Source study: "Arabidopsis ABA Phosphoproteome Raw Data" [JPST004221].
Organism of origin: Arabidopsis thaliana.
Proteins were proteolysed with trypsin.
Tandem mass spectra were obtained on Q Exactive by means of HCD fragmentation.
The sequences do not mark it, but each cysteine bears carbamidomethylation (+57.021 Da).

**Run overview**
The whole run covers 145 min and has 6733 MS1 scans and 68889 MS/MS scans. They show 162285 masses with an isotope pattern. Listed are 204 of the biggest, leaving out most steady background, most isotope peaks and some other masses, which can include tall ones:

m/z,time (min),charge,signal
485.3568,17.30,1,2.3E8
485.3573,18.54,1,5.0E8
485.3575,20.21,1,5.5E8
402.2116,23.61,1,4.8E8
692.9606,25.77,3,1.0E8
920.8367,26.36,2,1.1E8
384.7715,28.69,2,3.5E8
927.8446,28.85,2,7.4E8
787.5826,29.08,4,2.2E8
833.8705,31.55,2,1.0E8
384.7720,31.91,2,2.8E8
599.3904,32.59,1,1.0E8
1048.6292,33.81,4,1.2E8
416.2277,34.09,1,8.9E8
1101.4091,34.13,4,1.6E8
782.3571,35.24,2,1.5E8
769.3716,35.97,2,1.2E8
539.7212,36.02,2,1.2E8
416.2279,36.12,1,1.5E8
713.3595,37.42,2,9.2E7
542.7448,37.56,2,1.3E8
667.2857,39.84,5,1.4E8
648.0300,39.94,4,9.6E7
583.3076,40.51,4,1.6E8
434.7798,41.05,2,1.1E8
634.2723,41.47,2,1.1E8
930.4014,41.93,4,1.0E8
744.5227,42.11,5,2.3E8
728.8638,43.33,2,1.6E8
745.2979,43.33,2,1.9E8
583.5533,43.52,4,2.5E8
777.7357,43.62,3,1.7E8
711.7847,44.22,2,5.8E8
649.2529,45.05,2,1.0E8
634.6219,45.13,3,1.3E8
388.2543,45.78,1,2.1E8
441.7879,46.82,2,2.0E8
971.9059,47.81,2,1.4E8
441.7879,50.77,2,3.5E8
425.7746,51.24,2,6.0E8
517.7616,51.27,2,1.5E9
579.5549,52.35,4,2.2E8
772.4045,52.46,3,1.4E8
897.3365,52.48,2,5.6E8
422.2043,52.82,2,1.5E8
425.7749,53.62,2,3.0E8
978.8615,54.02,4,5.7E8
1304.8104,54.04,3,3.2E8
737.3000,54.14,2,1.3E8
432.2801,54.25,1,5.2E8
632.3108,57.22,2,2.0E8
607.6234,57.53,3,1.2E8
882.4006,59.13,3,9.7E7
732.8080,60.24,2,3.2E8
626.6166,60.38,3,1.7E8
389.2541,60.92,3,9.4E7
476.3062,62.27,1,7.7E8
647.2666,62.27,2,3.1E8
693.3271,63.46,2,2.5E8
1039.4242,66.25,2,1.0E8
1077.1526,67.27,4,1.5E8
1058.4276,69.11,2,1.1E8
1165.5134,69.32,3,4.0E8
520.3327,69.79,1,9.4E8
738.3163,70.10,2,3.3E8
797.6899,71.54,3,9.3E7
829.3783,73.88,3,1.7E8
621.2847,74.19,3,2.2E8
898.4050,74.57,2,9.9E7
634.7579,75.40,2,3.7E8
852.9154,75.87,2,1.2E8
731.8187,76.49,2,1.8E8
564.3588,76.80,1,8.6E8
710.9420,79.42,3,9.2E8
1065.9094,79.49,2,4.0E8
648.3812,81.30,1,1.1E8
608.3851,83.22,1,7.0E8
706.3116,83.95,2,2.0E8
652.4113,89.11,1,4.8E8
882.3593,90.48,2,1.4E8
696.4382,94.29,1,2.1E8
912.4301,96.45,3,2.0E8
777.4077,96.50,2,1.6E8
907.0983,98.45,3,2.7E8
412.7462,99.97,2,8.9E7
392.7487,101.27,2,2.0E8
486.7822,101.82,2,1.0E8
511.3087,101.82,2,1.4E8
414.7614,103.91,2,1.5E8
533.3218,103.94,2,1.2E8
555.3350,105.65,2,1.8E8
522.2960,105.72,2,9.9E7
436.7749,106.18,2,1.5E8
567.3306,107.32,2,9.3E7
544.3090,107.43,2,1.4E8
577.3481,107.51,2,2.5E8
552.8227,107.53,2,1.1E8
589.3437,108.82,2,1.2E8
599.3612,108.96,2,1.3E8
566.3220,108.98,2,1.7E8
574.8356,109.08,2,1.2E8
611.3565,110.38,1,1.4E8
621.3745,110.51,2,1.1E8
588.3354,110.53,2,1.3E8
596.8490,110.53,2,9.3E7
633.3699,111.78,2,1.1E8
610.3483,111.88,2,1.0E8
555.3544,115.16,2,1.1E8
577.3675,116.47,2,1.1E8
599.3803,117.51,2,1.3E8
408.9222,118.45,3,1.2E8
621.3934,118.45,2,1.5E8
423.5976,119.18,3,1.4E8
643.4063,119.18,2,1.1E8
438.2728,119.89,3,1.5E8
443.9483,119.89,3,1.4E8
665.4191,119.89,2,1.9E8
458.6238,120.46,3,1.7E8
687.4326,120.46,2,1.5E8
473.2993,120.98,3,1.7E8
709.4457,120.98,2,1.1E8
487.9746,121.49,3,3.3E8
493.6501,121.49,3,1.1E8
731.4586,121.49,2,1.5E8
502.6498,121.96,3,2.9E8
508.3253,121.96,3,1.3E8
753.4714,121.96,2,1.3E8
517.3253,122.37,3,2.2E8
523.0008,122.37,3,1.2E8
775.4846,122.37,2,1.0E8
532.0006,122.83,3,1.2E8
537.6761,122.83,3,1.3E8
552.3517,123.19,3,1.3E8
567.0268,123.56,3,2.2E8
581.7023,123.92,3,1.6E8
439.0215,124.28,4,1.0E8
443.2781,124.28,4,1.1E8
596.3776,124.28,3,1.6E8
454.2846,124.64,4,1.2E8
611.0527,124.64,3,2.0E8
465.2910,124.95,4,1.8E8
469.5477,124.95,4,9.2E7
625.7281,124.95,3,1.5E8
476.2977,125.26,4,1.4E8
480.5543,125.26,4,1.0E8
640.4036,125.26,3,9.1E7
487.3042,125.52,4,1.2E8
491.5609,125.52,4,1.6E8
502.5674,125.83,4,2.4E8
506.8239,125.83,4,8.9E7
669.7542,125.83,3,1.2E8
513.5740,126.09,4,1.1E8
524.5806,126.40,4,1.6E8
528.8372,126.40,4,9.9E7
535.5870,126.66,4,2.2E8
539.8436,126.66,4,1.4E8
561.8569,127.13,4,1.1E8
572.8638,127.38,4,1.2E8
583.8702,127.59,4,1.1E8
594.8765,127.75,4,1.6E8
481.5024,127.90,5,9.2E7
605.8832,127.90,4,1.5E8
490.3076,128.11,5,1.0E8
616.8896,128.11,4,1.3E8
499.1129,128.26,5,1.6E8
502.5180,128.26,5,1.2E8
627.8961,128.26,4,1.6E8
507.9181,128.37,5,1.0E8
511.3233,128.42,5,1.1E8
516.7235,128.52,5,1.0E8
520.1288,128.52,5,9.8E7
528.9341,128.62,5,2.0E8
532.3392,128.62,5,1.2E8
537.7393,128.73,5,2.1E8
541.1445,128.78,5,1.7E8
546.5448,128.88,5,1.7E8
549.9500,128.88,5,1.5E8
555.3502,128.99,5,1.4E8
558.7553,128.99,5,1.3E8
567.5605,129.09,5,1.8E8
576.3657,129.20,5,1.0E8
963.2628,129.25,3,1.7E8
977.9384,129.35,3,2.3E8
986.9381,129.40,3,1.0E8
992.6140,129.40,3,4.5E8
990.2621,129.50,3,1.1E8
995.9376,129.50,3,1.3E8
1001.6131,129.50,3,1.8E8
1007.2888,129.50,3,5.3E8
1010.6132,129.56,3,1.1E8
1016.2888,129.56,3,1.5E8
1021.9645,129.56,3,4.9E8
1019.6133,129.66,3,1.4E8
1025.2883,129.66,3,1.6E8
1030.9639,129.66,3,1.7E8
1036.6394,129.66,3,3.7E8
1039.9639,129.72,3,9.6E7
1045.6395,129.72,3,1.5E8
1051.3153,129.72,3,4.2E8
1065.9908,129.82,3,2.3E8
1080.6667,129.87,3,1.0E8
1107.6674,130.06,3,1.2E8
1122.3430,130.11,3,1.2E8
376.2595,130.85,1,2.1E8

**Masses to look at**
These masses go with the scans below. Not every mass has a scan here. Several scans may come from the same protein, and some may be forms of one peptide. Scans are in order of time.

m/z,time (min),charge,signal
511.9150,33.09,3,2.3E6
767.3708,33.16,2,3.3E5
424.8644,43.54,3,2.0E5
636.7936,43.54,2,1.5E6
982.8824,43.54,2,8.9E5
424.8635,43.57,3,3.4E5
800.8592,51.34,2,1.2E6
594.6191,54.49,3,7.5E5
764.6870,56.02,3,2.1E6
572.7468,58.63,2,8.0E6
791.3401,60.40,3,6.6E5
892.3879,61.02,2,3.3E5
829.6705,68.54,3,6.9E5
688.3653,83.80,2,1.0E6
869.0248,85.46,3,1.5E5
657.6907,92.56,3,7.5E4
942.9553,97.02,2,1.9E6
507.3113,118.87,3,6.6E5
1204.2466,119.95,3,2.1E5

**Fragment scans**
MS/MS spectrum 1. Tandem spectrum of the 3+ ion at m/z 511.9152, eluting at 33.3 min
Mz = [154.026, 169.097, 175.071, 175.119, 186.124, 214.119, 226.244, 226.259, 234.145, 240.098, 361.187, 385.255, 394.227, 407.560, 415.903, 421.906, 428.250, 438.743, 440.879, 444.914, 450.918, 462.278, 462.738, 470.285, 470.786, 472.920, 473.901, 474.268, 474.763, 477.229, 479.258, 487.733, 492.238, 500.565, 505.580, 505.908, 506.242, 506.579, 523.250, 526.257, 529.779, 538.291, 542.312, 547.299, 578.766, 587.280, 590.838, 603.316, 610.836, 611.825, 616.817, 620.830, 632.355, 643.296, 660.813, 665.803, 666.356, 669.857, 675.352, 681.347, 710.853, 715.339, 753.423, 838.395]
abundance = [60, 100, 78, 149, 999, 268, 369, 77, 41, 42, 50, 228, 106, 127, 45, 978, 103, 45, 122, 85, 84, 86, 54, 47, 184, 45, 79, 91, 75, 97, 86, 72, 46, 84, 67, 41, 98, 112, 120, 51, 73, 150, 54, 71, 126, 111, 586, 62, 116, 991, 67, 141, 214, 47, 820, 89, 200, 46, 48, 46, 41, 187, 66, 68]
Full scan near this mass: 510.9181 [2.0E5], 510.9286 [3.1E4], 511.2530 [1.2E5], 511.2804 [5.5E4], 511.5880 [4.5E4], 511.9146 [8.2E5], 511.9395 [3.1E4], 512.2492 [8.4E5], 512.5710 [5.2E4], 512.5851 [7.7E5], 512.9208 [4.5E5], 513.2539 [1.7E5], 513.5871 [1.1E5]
Peptide call: NVFQAHRES(ph)PIR
Assignment confidence: firm
Source protein: Nuclear transport factor 2 (NTF2) family protein with RNA binding (RRM-RBD-RNP motifs) domain-containing protein (At2g03640, F4IT98)
Explained peaks: 175.119 y1 | 385.255 y3 | 487.733 y7(2+) | 523.250 y8(2+) | 587.280 y9(2+) | 660.813 y10(2+) | 440.879 y10(3+) | 473.901 y11(3+) | 214.119 b2 | 361.187 b3 | 438.743 y7-H3PO4(2+) | 538.291 y9-H3PO4(2+) | 578.766 y9-NH3(2+) | 611.825 y10-H3PO4(2+) | 526.257 b9-H3PO4(2+) | 186.124 a2 | 479.258 p-H3PO4(3+) | 505.908 p-H2O(3+) | 506.242 p-NH3(3+) | 506.579 p-NH3(3+)+i

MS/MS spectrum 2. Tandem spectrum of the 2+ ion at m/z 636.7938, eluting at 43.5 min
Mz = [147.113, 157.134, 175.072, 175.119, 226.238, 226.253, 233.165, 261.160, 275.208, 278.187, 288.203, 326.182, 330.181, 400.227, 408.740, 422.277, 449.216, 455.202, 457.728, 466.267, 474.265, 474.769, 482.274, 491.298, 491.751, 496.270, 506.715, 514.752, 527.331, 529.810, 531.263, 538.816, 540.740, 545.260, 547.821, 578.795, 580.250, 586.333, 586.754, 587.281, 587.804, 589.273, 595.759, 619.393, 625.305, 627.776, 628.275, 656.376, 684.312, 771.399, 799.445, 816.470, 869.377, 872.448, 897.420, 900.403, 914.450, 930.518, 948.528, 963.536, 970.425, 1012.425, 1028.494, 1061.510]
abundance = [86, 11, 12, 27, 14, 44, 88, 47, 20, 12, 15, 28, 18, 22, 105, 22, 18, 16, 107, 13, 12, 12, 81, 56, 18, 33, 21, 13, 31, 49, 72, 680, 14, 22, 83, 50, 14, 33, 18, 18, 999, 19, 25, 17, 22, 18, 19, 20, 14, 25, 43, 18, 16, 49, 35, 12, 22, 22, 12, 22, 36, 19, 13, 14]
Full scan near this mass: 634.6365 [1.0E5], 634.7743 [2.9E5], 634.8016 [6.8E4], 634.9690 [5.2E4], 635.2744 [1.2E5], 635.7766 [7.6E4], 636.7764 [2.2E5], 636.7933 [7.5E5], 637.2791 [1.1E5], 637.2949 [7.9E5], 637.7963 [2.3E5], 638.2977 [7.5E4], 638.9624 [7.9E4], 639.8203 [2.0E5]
Peptide call: IFS(ph)QKS(ph)FKK
Assignment confidence: firm
Source protein: Dbj|BAA95714.1 (Q9FM34)
Explained peaks: 147.113 y1 | 275.208 y2 | 422.277 y3 | 589.273 y4 | 1012.425 y7 | 506.715 y7(2+) | 580.250 y8(2+) | 261.160 b2 | 684.312 b5 | 491.298 y4-H3PO4 | 619.393 y5-H3PO4 | 914.450 y7-H3PO4 | 457.728 y7-H3PO4(2+) | 1061.510 y8-H3PO4 | 531.263 y8-H3PO4(2+) | 330.181 b3-H3PO4 | 586.333 b5-H3PO4 | 900.403 b7-H3PO4 | 1028.494 b8-H3PO4 | 514.752 b8-H3PO4(2+) | 233.165 a2 | 587.804 p-H3PO4(2+) | 628.275 p-NH3(2+)

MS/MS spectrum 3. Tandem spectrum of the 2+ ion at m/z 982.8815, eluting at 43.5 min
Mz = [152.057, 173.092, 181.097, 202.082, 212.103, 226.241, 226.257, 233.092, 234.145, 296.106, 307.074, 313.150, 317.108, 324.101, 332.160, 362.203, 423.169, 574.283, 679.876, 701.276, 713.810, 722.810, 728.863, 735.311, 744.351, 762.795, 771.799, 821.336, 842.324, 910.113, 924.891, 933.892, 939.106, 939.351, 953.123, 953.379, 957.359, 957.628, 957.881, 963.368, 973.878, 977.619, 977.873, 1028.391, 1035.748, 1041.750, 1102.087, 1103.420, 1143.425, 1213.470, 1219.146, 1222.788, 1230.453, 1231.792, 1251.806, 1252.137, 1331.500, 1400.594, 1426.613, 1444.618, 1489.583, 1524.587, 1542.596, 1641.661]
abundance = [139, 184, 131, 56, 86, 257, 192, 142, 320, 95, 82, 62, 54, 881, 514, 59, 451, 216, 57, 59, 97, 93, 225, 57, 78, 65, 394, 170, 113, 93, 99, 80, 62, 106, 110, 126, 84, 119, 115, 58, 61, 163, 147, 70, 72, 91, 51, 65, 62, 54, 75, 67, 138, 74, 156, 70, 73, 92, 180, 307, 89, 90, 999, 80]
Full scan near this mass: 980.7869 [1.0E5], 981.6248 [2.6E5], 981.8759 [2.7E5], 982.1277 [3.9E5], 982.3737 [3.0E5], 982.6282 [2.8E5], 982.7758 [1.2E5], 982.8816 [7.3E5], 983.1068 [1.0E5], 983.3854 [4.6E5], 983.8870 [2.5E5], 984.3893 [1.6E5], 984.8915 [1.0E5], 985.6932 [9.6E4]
Peptide call: YCVPNTSDADTS(ph)PDQSK
Assignment confidence: good
Also possible: YCVPNTSDADT(ph)SPDQSK (speculative)
Source protein: Probable glutamyl endopeptidase, chloroplastic (GEP, Q8VZF3)
Explained peaks (best match): 234.145 y2 | 362.203 y3 | 574.283 y5 | 842.324 y7 | 957.359 y8 | 1028.391 y9 | 1143.425 y10 | 1230.453 y11 | 1331.500 y12 | 1542.596 y14 | 771.799 y14(2+) | 1641.661 y15 | 821.336 y15(2+) | 324.101 b2 | 423.169 b3 | 735.311 b6 | 744.351 y7-H3PO4 | 939.351 y8-H2O | 1444.618 y14-H3PO4 | 1524.587 y14-H2O | 722.810 y14-H3PO4(2+) | 762.795 y14-H2O(2+) | 296.106 a2 | 933.892 p-H3PO4(2+) | 973.878 p-H2O(2+) | 212.103 int PN | 313.150 int PNT

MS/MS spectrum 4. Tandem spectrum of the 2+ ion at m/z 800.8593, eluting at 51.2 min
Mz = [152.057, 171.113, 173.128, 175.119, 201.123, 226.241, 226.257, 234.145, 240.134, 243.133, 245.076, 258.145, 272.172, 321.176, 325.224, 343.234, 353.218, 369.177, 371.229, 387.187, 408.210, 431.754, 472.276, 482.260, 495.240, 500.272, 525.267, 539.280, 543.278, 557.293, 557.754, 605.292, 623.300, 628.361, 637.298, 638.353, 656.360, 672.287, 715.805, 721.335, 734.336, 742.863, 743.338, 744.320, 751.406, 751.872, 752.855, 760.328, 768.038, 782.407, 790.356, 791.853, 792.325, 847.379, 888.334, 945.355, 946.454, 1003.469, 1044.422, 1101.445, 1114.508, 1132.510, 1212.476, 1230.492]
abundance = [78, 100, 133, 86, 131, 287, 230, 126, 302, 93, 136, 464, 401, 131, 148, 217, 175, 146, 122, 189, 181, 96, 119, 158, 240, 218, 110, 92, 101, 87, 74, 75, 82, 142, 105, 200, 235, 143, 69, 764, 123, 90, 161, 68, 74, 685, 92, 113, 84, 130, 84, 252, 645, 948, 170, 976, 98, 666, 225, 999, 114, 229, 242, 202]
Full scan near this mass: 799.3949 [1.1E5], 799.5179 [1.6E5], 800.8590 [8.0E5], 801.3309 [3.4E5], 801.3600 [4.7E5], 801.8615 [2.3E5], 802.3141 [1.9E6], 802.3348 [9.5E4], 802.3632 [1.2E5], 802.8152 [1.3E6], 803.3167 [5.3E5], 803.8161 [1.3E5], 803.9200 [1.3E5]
Peptide call: LGSLEGVGS(ph)PESSSSK
Assignment confidence: firm
Source protein: Inactive leucine-rich repeat receptor-like protein kinase CORYNE (CRN, Q9LYU7)
Explained peaks: 234.145 y2 | 321.176 y3 | 408.210 y4 | 495.240 y5 | 721.335 y7 | 888.334 y8 | 945.355 y9 | 1044.422 y10 | 1101.445 y11 | 1230.492 y12 | 672.287 y13(2+) | 715.805 y14(2+) | 744.320 y15(2+) | 171.113 b2 | 258.145 b3 | 371.229 b4 | 500.272 b5 | 557.293 b6 | 656.360 b7 | 790.356 y8-H3PO4 | 847.379 y9-H3PO4 | 946.454 y10-H3PO4 | 1003.469 y11-H3PO4 | 1132.510 y12-H3PO4 | 1212.476 y12-H2O | 623.300 y13-H3PO4(2+) | 240.134 b3-H2O | 353.218 b4-H2O | 482.260 b5-H2O | 539.280 b6-H2O | 638.353 b7-H2O | 782.407 b9-H3PO4 | 343.234 a4 | 472.276 a5 | 751.872 p-H3PO4(2+) | 791.853 p-H2O(2+) | 173.128 int SL-CO | 201.123 int SL | 243.133 int LE | 387.187 int GSLE

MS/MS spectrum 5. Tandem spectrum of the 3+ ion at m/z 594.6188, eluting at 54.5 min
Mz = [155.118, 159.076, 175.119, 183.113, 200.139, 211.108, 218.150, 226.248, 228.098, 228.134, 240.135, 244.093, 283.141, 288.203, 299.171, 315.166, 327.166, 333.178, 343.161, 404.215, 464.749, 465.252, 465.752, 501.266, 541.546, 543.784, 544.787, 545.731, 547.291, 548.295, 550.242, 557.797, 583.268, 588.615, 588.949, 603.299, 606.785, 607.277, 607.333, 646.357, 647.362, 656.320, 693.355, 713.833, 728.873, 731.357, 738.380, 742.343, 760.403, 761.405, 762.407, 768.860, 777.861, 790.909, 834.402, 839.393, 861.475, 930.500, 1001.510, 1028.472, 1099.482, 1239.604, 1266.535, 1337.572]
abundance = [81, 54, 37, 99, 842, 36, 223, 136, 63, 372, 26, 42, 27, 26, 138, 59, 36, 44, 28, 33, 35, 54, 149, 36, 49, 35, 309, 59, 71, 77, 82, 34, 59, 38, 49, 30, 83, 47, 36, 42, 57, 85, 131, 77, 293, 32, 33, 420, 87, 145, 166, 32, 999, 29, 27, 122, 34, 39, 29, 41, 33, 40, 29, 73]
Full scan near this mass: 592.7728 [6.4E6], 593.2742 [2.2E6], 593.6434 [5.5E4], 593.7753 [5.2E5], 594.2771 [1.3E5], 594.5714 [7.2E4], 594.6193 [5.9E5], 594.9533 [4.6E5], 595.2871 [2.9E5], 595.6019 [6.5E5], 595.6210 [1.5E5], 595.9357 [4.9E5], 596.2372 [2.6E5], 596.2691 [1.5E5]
Peptide call: NLAGDVIGTRT(ph)EAADAK
Assignment confidence: fair
Also possible: NLAGDVIGT(ph)RTEAADAK (speculative)
Source protein: Chlorophyll a-b binding protein CP29.1, chloroplastic (LHCB4.1, Q07473)
Explained peaks (best match): 218.150 y2 | 333.178 y3 | 404.215 y4 | 1099.482 y10 | 550.242 y10(2+) | 606.785 y11(2+) | 656.320 y12(2+) | 713.833 y13(2+) | 742.343 y14(2+) | 777.861 y15(2+) | 834.402 y16(2+) | 228.134 b2 | 299.171 b3 | 315.166 y3-H2O | 1001.510 y10-H3PO4 | 557.797 y11-H3PO4(2+) | 607.333 y12-H3PO4(2+) | 693.355 y14-H3PO4(2+) | 728.873 y15-H3PO4(2+) | 768.860 y15-H2O(2+) | 211.108 b2-NH3 | 200.139 a2 | 588.615 p-H2O(3+) | 588.949 p-NH3(3+) | 159.076 int GT | 244.093 int AGD | 343.161 int AGDV

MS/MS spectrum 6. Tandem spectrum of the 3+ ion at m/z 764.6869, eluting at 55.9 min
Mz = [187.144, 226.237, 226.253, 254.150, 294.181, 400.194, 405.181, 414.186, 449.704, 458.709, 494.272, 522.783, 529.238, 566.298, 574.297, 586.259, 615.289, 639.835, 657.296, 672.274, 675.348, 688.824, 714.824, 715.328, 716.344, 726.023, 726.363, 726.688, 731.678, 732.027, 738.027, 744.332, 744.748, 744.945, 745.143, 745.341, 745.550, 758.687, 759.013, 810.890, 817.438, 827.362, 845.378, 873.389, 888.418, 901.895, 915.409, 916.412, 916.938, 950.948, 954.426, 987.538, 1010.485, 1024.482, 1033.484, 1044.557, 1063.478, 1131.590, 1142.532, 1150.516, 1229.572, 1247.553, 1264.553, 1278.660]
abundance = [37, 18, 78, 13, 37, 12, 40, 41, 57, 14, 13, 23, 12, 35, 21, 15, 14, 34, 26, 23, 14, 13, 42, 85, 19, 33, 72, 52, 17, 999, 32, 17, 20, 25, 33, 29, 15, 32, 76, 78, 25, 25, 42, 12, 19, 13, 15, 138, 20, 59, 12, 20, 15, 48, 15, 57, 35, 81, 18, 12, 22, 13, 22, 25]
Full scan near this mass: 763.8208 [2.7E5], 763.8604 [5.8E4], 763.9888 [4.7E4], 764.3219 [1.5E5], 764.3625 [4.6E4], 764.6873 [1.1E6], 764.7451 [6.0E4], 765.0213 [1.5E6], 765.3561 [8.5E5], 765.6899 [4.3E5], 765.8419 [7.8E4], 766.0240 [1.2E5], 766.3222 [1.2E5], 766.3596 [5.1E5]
Peptide call: RNEEGASTAFSGGLSRPNS(ph)FK
Assignment confidence: firm
Source protein: Dbj|BAA95714.1 (Q9FM34)
Explained peaks: 294.181 y2 | 672.274 y5 | 915.409 y7 | 1142.532 y10 | 1229.572 y11 | 615.289 y11(2+) | 688.824 y12(2+) | 400.194 b3 | 529.238 b4 | 586.259 b5 | 657.296 b6 | 744.332 b7 | 845.378 b8 | 916.412 b9 | 458.709 b9(2+) | 1063.478 b10 | 1150.516 b11 | 1264.553 b13 | 810.890 b16(2+) | 574.297 y5-H3PO4 | 817.438 y7-H3PO4 | 1010.485 y8-H2O | 987.538 y9-H3PO4 | 494.272 y9-H3PO4(2+) | 1044.557 y10-H3PO4 | 522.783 y10-H3PO4(2+) | 1131.590 y11-H3PO4 | 566.298 y11-H3PO4(2+) | 1278.660 y12-H3PO4 | 639.835 y12-H3PO4(2+) | 675.348 y13-H3PO4(2+) | 715.328 y13-H2O(2+) | 827.362 b8-H2O | 414.186 b8-H2O(2+) | 449.704 b9-H2O(2+) | 950.948 b19-H3PO4(2+) | 1024.482 b20-H3PO4(2+) | 888.418 a9 | 732.027 p-H3PO4(3+) | 758.687 p-H2O(3+) | 759.013 p-NH3(3+)

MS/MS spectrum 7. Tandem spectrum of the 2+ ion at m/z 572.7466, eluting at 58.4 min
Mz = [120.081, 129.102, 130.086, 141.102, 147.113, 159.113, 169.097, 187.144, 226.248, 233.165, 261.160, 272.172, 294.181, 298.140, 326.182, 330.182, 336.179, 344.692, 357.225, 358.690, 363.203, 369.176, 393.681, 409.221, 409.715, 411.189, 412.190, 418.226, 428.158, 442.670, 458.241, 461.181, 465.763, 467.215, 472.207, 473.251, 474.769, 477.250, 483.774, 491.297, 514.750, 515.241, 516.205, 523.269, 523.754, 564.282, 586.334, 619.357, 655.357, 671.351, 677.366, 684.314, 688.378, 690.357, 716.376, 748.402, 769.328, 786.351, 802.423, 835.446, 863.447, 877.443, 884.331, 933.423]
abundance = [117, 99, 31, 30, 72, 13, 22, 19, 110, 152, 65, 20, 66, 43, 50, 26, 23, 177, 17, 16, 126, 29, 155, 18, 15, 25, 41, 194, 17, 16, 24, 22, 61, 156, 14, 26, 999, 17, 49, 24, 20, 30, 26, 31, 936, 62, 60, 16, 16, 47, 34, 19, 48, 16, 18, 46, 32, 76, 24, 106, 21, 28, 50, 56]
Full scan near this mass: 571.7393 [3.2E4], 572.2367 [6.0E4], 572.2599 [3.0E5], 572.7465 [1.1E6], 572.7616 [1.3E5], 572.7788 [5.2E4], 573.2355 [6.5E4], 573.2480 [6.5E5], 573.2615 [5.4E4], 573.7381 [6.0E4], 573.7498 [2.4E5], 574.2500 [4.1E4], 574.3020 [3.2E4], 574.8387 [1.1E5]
Against scan 2, this peptide measures about 128.09 Da lighter. Recurring here: scan 2's b2, b5 and y1. Shifted by that mass, divided by the ion's charge: that scan's y3 to 294.181 (y2 here), y4 to 461.181 (y3 here), y7 to 884.331 (y6 here), y7(2+) to 442.670 (y6(2+) here), y8(2+) to 516.205 (y7(2+) here).
Peptide call: IFS(ph)QKS(ph)FK
Assignment confidence: firm
Source protein: Dbj|BAA95714.1 (Q9FM34)
Explained peaks: 147.113 y1 | 294.181 y2 | 461.181 y3 | 884.331 y6 | 442.670 y6(2+) | 516.205 y7(2+) | 261.160 b2 | 428.158 b3 | 684.314 b5 | 129.102 y1-H2O | 130.086 y1-NH3 | 363.203 y3-H3PO4 | 491.297 y4-H3PO4 | 619.357 y5-H3PO4 | 786.351 y6-H3PO4 | 393.681 y6-H3PO4(2+) | 933.423 y7-H3PO4 | 467.215 y7-H3PO4(2+) | 330.182 b3-H3PO4 | 458.241 b4-H3PO4 | 586.334 b5-H3PO4 | 233.165 a2 | 523.754 p-H3PO4(2+) | 120.081 immonium F

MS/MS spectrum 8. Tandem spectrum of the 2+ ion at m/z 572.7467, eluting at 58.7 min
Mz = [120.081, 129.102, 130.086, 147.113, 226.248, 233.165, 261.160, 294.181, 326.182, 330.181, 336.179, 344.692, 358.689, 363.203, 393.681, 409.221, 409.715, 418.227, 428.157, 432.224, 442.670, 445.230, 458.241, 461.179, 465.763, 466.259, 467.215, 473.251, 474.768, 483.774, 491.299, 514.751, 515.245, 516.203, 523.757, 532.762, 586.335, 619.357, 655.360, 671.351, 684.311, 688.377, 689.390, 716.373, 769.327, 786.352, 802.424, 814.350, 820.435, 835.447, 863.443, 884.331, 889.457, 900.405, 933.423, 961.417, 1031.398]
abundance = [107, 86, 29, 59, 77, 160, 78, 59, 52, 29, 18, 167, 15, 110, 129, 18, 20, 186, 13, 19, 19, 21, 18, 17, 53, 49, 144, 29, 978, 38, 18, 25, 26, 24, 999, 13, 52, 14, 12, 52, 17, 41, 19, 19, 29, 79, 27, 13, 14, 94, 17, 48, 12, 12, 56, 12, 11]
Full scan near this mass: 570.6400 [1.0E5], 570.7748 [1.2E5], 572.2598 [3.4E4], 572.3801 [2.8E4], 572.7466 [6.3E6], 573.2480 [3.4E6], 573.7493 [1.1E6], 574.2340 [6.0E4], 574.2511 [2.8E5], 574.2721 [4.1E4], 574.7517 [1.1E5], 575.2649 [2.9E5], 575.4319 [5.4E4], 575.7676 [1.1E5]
Same precursor as scan 7 and at about the same time. Recurring here: scan 7's b3, b5, y1, y2, y3, y6, y6(2+) and y7(2+).
Peptide call: IFS(ph)QKS(ph)FK
Assignment confidence: firm
Source protein: Dbj|BAA95714.1 (Q9FM34)
Explained peaks: 147.113 y1 | 294.181 y2 | 461.179 y3 | 884.331 y6 | 442.670 y6(2+) | 1031.398 y7 | 516.203 y7(2+) | 261.160 b2 | 428.157 b3 | 684.311 b5 | 129.102 y1-H2O | 130.086 y1-NH3 | 363.203 y3-H3PO4 | 491.299 y4-H3PO4 | 619.357 y5-H3PO4 | 786.352 y6-H3PO4 | 393.681 y6-H3PO4(2+) | 933.423 y7-H3PO4 | 467.215 y7-H3PO4(2+) | 330.181 b3-H3PO4 | 458.241 b4-H3PO4 | 586.335 b5-H3PO4 | 900.405 b7-H3PO4 | 233.165 a2 | 523.757 p-H3PO4(2+) | 120.081 immonium F

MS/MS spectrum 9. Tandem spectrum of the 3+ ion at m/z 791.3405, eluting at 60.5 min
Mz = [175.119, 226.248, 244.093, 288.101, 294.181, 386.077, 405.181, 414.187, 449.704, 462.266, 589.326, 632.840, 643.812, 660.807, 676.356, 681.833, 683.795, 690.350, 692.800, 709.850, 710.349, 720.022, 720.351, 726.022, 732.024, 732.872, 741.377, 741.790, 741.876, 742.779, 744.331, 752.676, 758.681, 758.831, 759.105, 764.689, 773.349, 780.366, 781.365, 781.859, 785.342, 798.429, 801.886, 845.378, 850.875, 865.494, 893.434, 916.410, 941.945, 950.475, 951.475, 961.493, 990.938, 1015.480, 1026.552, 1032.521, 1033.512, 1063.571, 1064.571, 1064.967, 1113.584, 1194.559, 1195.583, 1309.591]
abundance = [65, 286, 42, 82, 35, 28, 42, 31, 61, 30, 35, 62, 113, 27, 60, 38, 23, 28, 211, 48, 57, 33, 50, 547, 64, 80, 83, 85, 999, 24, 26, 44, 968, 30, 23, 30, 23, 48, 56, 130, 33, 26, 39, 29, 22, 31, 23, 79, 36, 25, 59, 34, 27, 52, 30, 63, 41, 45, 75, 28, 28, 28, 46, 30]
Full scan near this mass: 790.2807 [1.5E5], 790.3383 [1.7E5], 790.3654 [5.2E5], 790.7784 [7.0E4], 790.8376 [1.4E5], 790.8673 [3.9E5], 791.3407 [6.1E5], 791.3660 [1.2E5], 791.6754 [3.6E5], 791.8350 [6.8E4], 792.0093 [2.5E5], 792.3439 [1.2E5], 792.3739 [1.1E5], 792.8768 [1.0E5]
Peptide call: RNEEGASTAFSGGLS(ph)RPNS(ph)FK
Assignment confidence: tentative
Also possible: RNEEGASTAFS(ph)GGLSRPNS(ph)FK (tentative)
Source protein: Dbj|BAA95714.1 (Q9FM34)
Explained peaks (best match): 294.181 y2 | 744.331 b7 | 845.378 b8 | 916.410 b9 | 850.875 b16(2+) | 414.187 b8-H2O(2+) | 449.704 b9-H2O(2+) | 801.886 b16-H3PO4(2+) | 990.938 b19-H3PO4(2+) | 758.681 p-H3PO4(3+) | 785.342 p-H2O(3+)

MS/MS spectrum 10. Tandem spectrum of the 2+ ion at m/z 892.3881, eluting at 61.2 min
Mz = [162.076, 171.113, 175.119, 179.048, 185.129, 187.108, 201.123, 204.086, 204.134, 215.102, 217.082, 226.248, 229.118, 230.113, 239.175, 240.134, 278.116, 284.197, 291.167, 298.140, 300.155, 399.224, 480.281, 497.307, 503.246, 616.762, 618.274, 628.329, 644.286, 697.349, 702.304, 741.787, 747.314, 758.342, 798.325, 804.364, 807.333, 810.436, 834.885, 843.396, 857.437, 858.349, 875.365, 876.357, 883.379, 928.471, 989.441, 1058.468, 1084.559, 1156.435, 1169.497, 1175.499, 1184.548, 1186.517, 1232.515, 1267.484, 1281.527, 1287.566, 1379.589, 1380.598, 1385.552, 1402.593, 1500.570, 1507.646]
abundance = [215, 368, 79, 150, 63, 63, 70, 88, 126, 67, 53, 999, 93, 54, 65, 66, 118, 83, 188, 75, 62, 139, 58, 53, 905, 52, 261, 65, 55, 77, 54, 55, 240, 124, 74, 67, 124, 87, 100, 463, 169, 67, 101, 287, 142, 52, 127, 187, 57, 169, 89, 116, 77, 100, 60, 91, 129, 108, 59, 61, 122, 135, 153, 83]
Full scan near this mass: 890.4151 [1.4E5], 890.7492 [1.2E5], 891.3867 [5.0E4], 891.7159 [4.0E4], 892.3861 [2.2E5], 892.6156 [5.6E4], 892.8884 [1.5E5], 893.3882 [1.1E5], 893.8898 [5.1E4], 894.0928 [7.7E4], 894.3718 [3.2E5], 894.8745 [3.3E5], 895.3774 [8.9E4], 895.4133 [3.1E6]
Peptide call: VALDTQS(ph)LEEDPDSGK
Assignment confidence: firm
Source protein: Tripeptidyl-peptidase 2 (TPP2, F4JVN6)
Explained peaks: 204.134 y2 | 291.167 y3 | 503.246 y5 | 618.274 y6 | 747.314 y7 | 876.357 y8 | 989.441 y9 | 1156.435 y10 | 1385.552 y12 | 1500.570 y13 | 807.333 y14(2+) | 171.113 b2 | 284.197 b3 | 399.224 b4 | 628.329 b6 | 1281.527 b11 | 187.108 y2-NH3 | 858.349 y8-H2O | 1058.468 y10-H3PO4 | 1186.517 y11-H3PO4 | 1267.484 y11-NH3 | 1287.566 y12-H3PO4 | 644.286 y12-H3PO4(2+) | 1402.593 y13-H3PO4 | 741.787 y13-H2O(2+) | 758.342 y14-H3PO4(2+) | 798.325 y14-H2O(2+) | 697.349 b7-H3PO4 | 810.436 b8-H3PO4 | 843.396 p-H3PO4(2+) | 883.379 p-H2O(2+) | 185.129 int AL | 201.123 int LD-CO | 217.082 int DT | 229.118 int LD | 230.113 int TQ | 300.155 int ALD

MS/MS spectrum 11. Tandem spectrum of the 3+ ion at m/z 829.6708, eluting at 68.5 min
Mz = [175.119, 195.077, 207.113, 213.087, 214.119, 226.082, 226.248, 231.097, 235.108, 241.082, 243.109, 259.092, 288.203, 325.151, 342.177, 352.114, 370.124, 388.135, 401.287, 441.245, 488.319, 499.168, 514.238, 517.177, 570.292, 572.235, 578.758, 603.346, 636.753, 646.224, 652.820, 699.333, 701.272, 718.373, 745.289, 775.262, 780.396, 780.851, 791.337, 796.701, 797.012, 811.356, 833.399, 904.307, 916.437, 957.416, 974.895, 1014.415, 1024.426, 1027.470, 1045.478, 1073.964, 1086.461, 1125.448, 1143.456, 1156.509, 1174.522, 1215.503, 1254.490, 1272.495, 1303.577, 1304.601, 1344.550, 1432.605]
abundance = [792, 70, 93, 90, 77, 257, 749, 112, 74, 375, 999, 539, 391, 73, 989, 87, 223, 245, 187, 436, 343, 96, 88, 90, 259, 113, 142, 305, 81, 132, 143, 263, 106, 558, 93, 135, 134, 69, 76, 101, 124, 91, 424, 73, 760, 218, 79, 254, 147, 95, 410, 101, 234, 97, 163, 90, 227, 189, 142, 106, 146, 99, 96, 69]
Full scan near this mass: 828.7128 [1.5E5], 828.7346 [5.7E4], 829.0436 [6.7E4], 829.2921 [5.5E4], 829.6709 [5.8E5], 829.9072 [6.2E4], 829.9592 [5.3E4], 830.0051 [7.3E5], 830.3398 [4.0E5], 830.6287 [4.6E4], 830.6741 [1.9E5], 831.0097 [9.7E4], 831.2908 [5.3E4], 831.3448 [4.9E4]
Peptide call: NQVVEEEEEEEET(ph)DDDSLIR
Assignment confidence: firm
Source protein: tRNAse Z TRZ4, mitochondrial (TRZ4, F4J1H7)
Explained peaks: 175.119 y1 | 288.203 y2 | 401.287 y3 | 488.319 y4 | 603.346 y5 | 718.373 y6 | 833.399 y7 | 1014.415 y8 | 1143.456 y9 | 572.235 y9(2+) | 1272.495 y10 | 636.753 y10(2+) | 701.272 y11(2+) | 243.109 b2 | 342.177 b3 | 441.245 b4 | 570.292 b5 | 699.333 b6 | 957.416 b8 | 1086.461 b9 | 1215.503 b10 | 1344.550 b11 | 916.437 y8-H3PO4 | 1045.478 y9-H3PO4 | 1125.448 y9-H2O | 1174.522 y10-H3PO4 | 1254.490 y10-H2O | 1432.605 y12-H3PO4 | 974.895 y16-H3PO4(2+) | 1024.426 y17-H3PO4(2+) | 1073.964 y18-H3PO4(2+) | 226.082 b2-NH3 | 325.151 b3-NH3 | 797.012 p-H3PO4(3+) | 231.097 int EE-CO | 241.082 int EE-H2O | 259.092 int EE | 370.124 int EEE-H2O | 388.135 int EEE | 517.177 int EEEE

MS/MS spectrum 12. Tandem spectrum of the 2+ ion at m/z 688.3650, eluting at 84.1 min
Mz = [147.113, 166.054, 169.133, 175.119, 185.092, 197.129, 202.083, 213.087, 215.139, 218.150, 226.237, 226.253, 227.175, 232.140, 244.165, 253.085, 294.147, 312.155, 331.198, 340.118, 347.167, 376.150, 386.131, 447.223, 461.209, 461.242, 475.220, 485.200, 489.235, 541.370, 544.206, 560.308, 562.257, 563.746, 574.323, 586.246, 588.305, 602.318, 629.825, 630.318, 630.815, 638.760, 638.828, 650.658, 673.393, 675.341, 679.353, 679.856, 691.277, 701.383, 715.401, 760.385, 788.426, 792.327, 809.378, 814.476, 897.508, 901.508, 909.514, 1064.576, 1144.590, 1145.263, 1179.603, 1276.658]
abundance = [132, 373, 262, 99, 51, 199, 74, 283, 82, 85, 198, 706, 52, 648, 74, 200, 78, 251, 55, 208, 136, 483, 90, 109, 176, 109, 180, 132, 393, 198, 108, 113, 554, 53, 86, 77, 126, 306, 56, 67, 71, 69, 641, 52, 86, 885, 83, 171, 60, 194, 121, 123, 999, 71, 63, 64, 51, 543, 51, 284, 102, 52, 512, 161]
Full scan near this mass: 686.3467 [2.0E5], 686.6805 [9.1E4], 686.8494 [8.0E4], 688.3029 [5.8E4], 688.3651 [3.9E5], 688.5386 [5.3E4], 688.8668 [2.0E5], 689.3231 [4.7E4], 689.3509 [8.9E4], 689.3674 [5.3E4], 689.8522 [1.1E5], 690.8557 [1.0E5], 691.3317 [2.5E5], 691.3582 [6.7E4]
Peptide call: VPDYLLLTNN(deam)GR
Assignment confidence: firm
Source protein: Tripeptidyl-peptidase 2 (TPP2, F4JVN6)
Explained peaks: 175.119 y1 | 232.140 y2 | 347.167 y3 | 461.209 y4 | 562.257 y5 | 675.341 y6 | 788.426 y7 | 901.508 y8 | 1064.576 y9 | 1179.603 y10 | 1276.658 y11 | 638.828 y11(2+) | 197.129 b2 | 312.155 b3 | 475.220 b4 | 588.305 b5 | 701.383 b6 | 814.476 b7 | 1144.590 b10 | 629.825 y11-H2O(2+) | 630.318 y11-NH3(2+) | 294.147 b3-H2O | 897.508 b8-H2O | 169.133 a2 | 447.223 a4 | 560.308 a5 | 673.393 a6 | 679.353 p-H2O(2+) | 679.856 p-NH3(2+) | 185.092 int PD-CO | 213.087 int PD | 215.139 int LT | 227.175 int LL | 376.150 int PDY | 489.235 int PDYL | 602.318 int PDYLL | 715.401 int PDYLLL | 630.815 y11-NH3(2+)+i

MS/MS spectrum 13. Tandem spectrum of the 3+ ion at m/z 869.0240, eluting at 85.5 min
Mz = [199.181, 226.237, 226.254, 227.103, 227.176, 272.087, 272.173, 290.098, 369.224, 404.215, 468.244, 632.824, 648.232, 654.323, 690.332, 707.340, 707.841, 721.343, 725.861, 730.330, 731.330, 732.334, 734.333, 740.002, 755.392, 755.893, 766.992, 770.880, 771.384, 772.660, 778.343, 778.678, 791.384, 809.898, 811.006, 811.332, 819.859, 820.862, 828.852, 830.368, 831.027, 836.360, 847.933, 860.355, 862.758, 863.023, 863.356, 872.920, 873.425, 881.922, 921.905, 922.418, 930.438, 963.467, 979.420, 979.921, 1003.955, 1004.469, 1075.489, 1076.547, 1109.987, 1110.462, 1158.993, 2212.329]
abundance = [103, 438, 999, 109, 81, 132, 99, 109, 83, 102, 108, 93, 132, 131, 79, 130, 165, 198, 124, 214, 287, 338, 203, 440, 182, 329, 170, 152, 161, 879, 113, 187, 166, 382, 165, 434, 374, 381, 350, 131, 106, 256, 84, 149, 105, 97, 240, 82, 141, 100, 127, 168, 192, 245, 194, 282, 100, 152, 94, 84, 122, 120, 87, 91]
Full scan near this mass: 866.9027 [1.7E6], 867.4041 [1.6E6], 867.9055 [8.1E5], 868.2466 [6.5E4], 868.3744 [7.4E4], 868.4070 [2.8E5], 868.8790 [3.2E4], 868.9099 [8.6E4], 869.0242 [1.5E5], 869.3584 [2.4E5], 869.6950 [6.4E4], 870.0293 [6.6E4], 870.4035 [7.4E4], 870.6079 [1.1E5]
Peptide call: SSDPNM(ox)N(deam)GS(ph)PAADTSLTAHWFSSK
Assignment confidence: good
Source protein: hypothetical protein (AT9943_LOCUS11560, A0A7G2ERQ6)
Explained peaks: 468.244 y4 | 654.323 y5 | 791.384 y6 | 963.467 y8 | 1076.547 y9 | 632.824 y11(2+) | 690.332 y12(2+) | 809.898 y15(2+) | 921.905 y17(2+) | 979.420 y18(2+) | 772.660 y21(3+) | 811.006 y22(3+) | 290.098 b3 | 648.232 b6 | 872.920 y17-H3PO4(2+) | 930.438 y18-H3PO4(2+) | 1003.955 y19-H3PO4(2+) | 272.087 b3-H2O | 836.360 p-H3PO4(3+) | 863.023 p-H2O(3+) | 863.356 p-H2O(3+)+i | 873.425 y17-H3PO4(2+)+i | 979.921 y18(2+)+i

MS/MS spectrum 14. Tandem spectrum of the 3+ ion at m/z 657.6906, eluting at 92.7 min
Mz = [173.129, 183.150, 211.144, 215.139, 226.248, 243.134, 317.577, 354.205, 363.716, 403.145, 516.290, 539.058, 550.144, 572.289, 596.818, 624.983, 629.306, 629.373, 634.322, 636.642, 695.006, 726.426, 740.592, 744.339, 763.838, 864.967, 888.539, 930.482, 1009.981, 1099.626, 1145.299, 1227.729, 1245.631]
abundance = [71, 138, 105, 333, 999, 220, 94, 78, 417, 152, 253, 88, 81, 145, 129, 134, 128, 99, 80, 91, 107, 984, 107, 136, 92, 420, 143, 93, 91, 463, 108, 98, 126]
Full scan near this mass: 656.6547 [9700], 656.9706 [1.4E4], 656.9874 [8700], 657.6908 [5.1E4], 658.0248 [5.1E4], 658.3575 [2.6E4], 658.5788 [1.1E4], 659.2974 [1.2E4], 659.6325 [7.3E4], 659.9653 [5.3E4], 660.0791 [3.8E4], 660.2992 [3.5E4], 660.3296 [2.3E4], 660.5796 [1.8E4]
Peptide call: LEDSAEVKPYIPLLNNR
Assignment confidence: good
Source protein: Tripeptidyl-peptidase 2 (TPP2, F4JVN6)
Explained peaks: 516.290 y4 | 629.373 y5 | 726.426 y6 | 363.716 y6(2+) | 1099.626 y9 | 1227.729 y10 | 864.967 y15(2+) | 243.134 b2 | 744.339 b7 | 1245.631 b11 | 215.139 a2 | 183.150 int IP-CO | 211.144 int IP | 403.145 int EDSA

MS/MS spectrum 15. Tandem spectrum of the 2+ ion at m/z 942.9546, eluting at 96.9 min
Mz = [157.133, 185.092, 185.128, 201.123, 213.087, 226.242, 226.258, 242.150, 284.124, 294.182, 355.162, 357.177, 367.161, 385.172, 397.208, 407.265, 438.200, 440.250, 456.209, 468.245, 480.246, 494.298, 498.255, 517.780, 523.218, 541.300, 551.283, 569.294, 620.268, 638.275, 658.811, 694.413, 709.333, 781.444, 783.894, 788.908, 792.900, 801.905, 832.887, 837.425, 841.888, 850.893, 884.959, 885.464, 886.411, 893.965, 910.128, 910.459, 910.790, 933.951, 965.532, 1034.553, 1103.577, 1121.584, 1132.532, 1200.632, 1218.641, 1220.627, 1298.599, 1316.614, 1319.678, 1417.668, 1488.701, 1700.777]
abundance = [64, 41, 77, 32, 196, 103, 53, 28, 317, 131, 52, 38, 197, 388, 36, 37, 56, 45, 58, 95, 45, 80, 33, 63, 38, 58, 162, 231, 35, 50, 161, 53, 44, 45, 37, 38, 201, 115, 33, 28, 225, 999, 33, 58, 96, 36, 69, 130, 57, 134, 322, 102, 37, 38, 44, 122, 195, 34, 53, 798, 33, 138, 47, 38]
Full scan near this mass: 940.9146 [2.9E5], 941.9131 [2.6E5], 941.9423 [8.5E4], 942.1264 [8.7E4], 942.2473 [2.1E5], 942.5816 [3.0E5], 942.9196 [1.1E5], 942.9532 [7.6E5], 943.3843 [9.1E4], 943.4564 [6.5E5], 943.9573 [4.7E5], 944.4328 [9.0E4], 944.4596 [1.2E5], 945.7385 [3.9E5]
Peptide call: IAPDATPSS(ph)PSSSLSLFK
Assignment confidence: firm
Source protein: Autophagy-related protein 18a (ATG18A, Q93VB2)
Explained peaks: 294.182 y2 | 407.265 y3 | 494.298 y4 | 694.413 y6 | 781.444 y7 | 965.532 y9 | 1132.532 y10 | 1316.614 y12 | 658.811 y12(2+) | 1417.668 y13 | 709.333 y13(2+) | 1488.701 y14 | 1700.777 y16 | 850.893 y16(2+) | 886.411 y17(2+) | 185.128 b2 | 397.208 b4 | 468.245 b5 | 569.294 b6 | 1034.553 y10-H3PO4 | 517.780 y10-H3PO4(2+) | 1121.584 y11-H3PO4 | 1218.641 y12-H3PO4 | 1298.599 y12-H2O | 1319.678 y13-H3PO4 | 801.905 y16-H3PO4(2+) | 841.888 y16-H2O(2+) | 837.425 y17-H3PO4(2+) | 551.283 b6-H2O | 157.133 a2 | 440.250 a5 | 541.300 a6 | 893.965 p-H3PO4(2+) | 933.951 p-H2O(2+) | 185.092 int PS | 201.123 int SL | 213.087 int PD | 284.124 int APD | 355.162 int APDA | 357.177 int ATPS | 385.172 int PDAT

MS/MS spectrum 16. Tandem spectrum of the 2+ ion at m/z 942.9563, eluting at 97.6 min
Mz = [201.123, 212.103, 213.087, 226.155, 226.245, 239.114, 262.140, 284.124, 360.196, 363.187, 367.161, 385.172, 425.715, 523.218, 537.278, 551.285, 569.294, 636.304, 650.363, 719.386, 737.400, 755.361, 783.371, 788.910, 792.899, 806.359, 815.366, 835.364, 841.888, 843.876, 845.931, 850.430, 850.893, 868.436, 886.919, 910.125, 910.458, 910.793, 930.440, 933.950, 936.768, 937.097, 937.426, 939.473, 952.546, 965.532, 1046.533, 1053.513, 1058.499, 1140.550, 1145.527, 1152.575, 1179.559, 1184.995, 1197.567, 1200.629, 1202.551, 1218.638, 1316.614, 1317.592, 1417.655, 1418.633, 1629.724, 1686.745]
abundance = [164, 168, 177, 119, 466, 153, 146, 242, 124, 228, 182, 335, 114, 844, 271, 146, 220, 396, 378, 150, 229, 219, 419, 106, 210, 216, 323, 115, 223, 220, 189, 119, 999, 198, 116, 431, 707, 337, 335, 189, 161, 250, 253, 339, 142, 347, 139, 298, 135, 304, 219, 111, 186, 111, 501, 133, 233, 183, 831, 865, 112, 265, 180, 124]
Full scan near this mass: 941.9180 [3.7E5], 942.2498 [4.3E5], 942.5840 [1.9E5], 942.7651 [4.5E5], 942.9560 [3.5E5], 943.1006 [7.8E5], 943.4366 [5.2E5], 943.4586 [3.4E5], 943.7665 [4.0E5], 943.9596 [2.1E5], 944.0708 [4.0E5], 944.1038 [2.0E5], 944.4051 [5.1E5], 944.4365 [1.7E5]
The same precursor as scan 15. The peaks in common include that scan's b6, y9, y12, y13 and y16(2+).
Peptide call: IAPDATPSS(ph)PSSSLSLFK
Assignment confidence: tentative
Also possible: IAPDATPS(ph)SPSSSLSLFK (speculative)
Source protein: Autophagy-related protein 18a (ATG18A, Q93VB2), if the peptide is right
Explained peaks (best match): 965.532 y9 | 1316.614 y12 | 1417.655 y13 | 850.893 y16(2+) | 569.294 b6 | 1218.638 y12-H3PO4 | 841.888 y16-H2O(2+) | 551.285 b6-H2O | 933.950 p-H2O(2+) | 284.124 int APD | 385.172 int PDAT

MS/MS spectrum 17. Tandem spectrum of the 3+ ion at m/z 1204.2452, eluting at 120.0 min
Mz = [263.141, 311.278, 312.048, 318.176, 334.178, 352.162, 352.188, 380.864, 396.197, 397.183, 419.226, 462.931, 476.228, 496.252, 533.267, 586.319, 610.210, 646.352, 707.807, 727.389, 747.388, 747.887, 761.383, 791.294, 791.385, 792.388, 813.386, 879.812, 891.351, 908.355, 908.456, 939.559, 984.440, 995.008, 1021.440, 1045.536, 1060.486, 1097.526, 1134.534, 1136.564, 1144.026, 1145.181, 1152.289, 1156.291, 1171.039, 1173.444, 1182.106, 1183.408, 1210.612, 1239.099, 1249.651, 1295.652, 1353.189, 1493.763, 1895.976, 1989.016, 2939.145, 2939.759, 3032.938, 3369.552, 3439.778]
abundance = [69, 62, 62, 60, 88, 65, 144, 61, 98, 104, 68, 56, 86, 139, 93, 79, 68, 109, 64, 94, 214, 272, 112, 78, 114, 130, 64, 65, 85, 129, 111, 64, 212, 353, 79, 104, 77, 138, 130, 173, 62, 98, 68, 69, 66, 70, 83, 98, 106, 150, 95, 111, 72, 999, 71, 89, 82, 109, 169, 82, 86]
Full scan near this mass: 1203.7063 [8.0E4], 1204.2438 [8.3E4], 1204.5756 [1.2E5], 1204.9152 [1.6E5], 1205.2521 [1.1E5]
Peptide call: ENDEGTYVLLN(deam)GSGATPQGNVPFLDLFDINTGNK
Assignment confidence: good
Source protein: Probable glutamyl endopeptidase, chloroplastic (GEP, Q8VZF3)
Explained peaks: 318.176 y3 | 419.226 y4 | 533.267 y5 | 646.352 y6 | 761.383 y7 | 908.456 y8 | 1136.564 y10 | 1249.651 y11 | 1493.763 y13 | 747.388 y13(2+) | 1989.016 y18 | 995.008 y18(2+) | 1045.536 y19(2+) | 1239.099 y24(2+) | 1295.652 y25(2+) | 908.355 b8 | 1021.440 b9 | 1134.534 b10 | 791.294 b7-H2O | 891.351 b8-NH3 | 263.141 int YV | 397.183 int PQGN | 496.252 int PQGNV | 747.887 y13(2+)+i

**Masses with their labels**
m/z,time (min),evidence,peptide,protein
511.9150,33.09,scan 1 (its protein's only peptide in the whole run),NVFQAHRES(ph)PIR,Nuclear transport factor 2 (NTF2) family protein with RNA binding (RRM-RBD-RNP motifs) domain-containing protein (F4IT98) (rests on one peptide)
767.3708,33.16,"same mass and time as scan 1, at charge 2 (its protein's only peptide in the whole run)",NVFQAHRES(ph)PIR,Nuclear transport factor 2 (NTF2) family protein with RNA binding (RRM-RBD-RNP motifs) domain-containing protein (F4IT98) (rests on one peptide)
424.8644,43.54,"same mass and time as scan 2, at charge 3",IFS(ph)QKS(ph)FKK,Dbj|BAA95714.1 (Q9FM34)
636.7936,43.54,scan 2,IFS(ph)QKS(ph)FKK,Dbj|BAA95714.1 (Q9FM34)
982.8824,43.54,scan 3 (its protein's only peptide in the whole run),YCVPNTSDADTS(ph)PDQSK (site uncertain),GEP (rests on one peptide)
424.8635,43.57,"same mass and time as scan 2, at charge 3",IFS(ph)QKS(ph)FKK,Dbj|BAA95714.1 (Q9FM34)
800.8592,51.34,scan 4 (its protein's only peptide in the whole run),LGSLEGVGS(ph)PESSSSK,CRN (rests on one peptide)
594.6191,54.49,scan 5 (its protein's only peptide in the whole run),NLAGDVIGTRT(ph)EAADAK (site uncertain),LHCB4.1 (rests on one peptide)
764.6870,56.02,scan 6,RNEEGASTAFSGGLSRPNS(ph)FK,Dbj|BAA95714.1 (Q9FM34)
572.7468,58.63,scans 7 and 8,IFS(ph)QKS(ph)FK,Dbj|BAA95714.1 (Q9FM34)
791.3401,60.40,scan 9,RNEEGASTAFSGGLS(ph)RPNS(ph)FK (site uncertain),Dbj|BAA95714.1 (Q9FM34)
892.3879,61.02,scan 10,VALDTQS(ph)LEEDPDSGK,TPP2
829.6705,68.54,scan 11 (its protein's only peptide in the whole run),NQVVEEEEEEEET(ph)DDDSLIR,TRZ4 (rests on one peptide)
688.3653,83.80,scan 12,VPDYLLLTNN(deam)GR,TPP2
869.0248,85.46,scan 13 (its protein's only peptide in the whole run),SSDPNM(ox)N(deam)GS(ph)PAADTSLTAHWFSSK,hypothetical protein (A0A7G2ERQ6) (rests on one peptide)
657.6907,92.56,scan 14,LEDSAEVKPYIPLLNNR,TPP2
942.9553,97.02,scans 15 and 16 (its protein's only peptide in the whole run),IAPDATPSS(ph)PSSSLSLFK,ATG18A (rests on one peptide)
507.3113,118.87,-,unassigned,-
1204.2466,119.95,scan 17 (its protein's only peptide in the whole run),ENDEGTYVLLN(deam)GSGATPQGNVPFLDLFDINTGNK,GEP (rests on one peptide)

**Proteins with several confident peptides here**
- Scans 2, 6, 7, 8 and 9: 3 peptides of Dbj|BAA95714.1 (Q9FM34). These scans cover residues 314-334 and 565-573 of its 595 residues.
- Scans 3 and 17: 2 peptides of Probable glutamyl endopeptidase, chloroplastic (GEP, Q8VZF3). These scans cover residues 544-577 and 910-926 of its 960 residues.
- Scans 10, 12 and 14: 3 peptides of Tripeptidyl-peptidase 2 (TPP2, F4JVN6). These scans cover residues 310-325, 701-712 and 951-967 of its 1380 residues.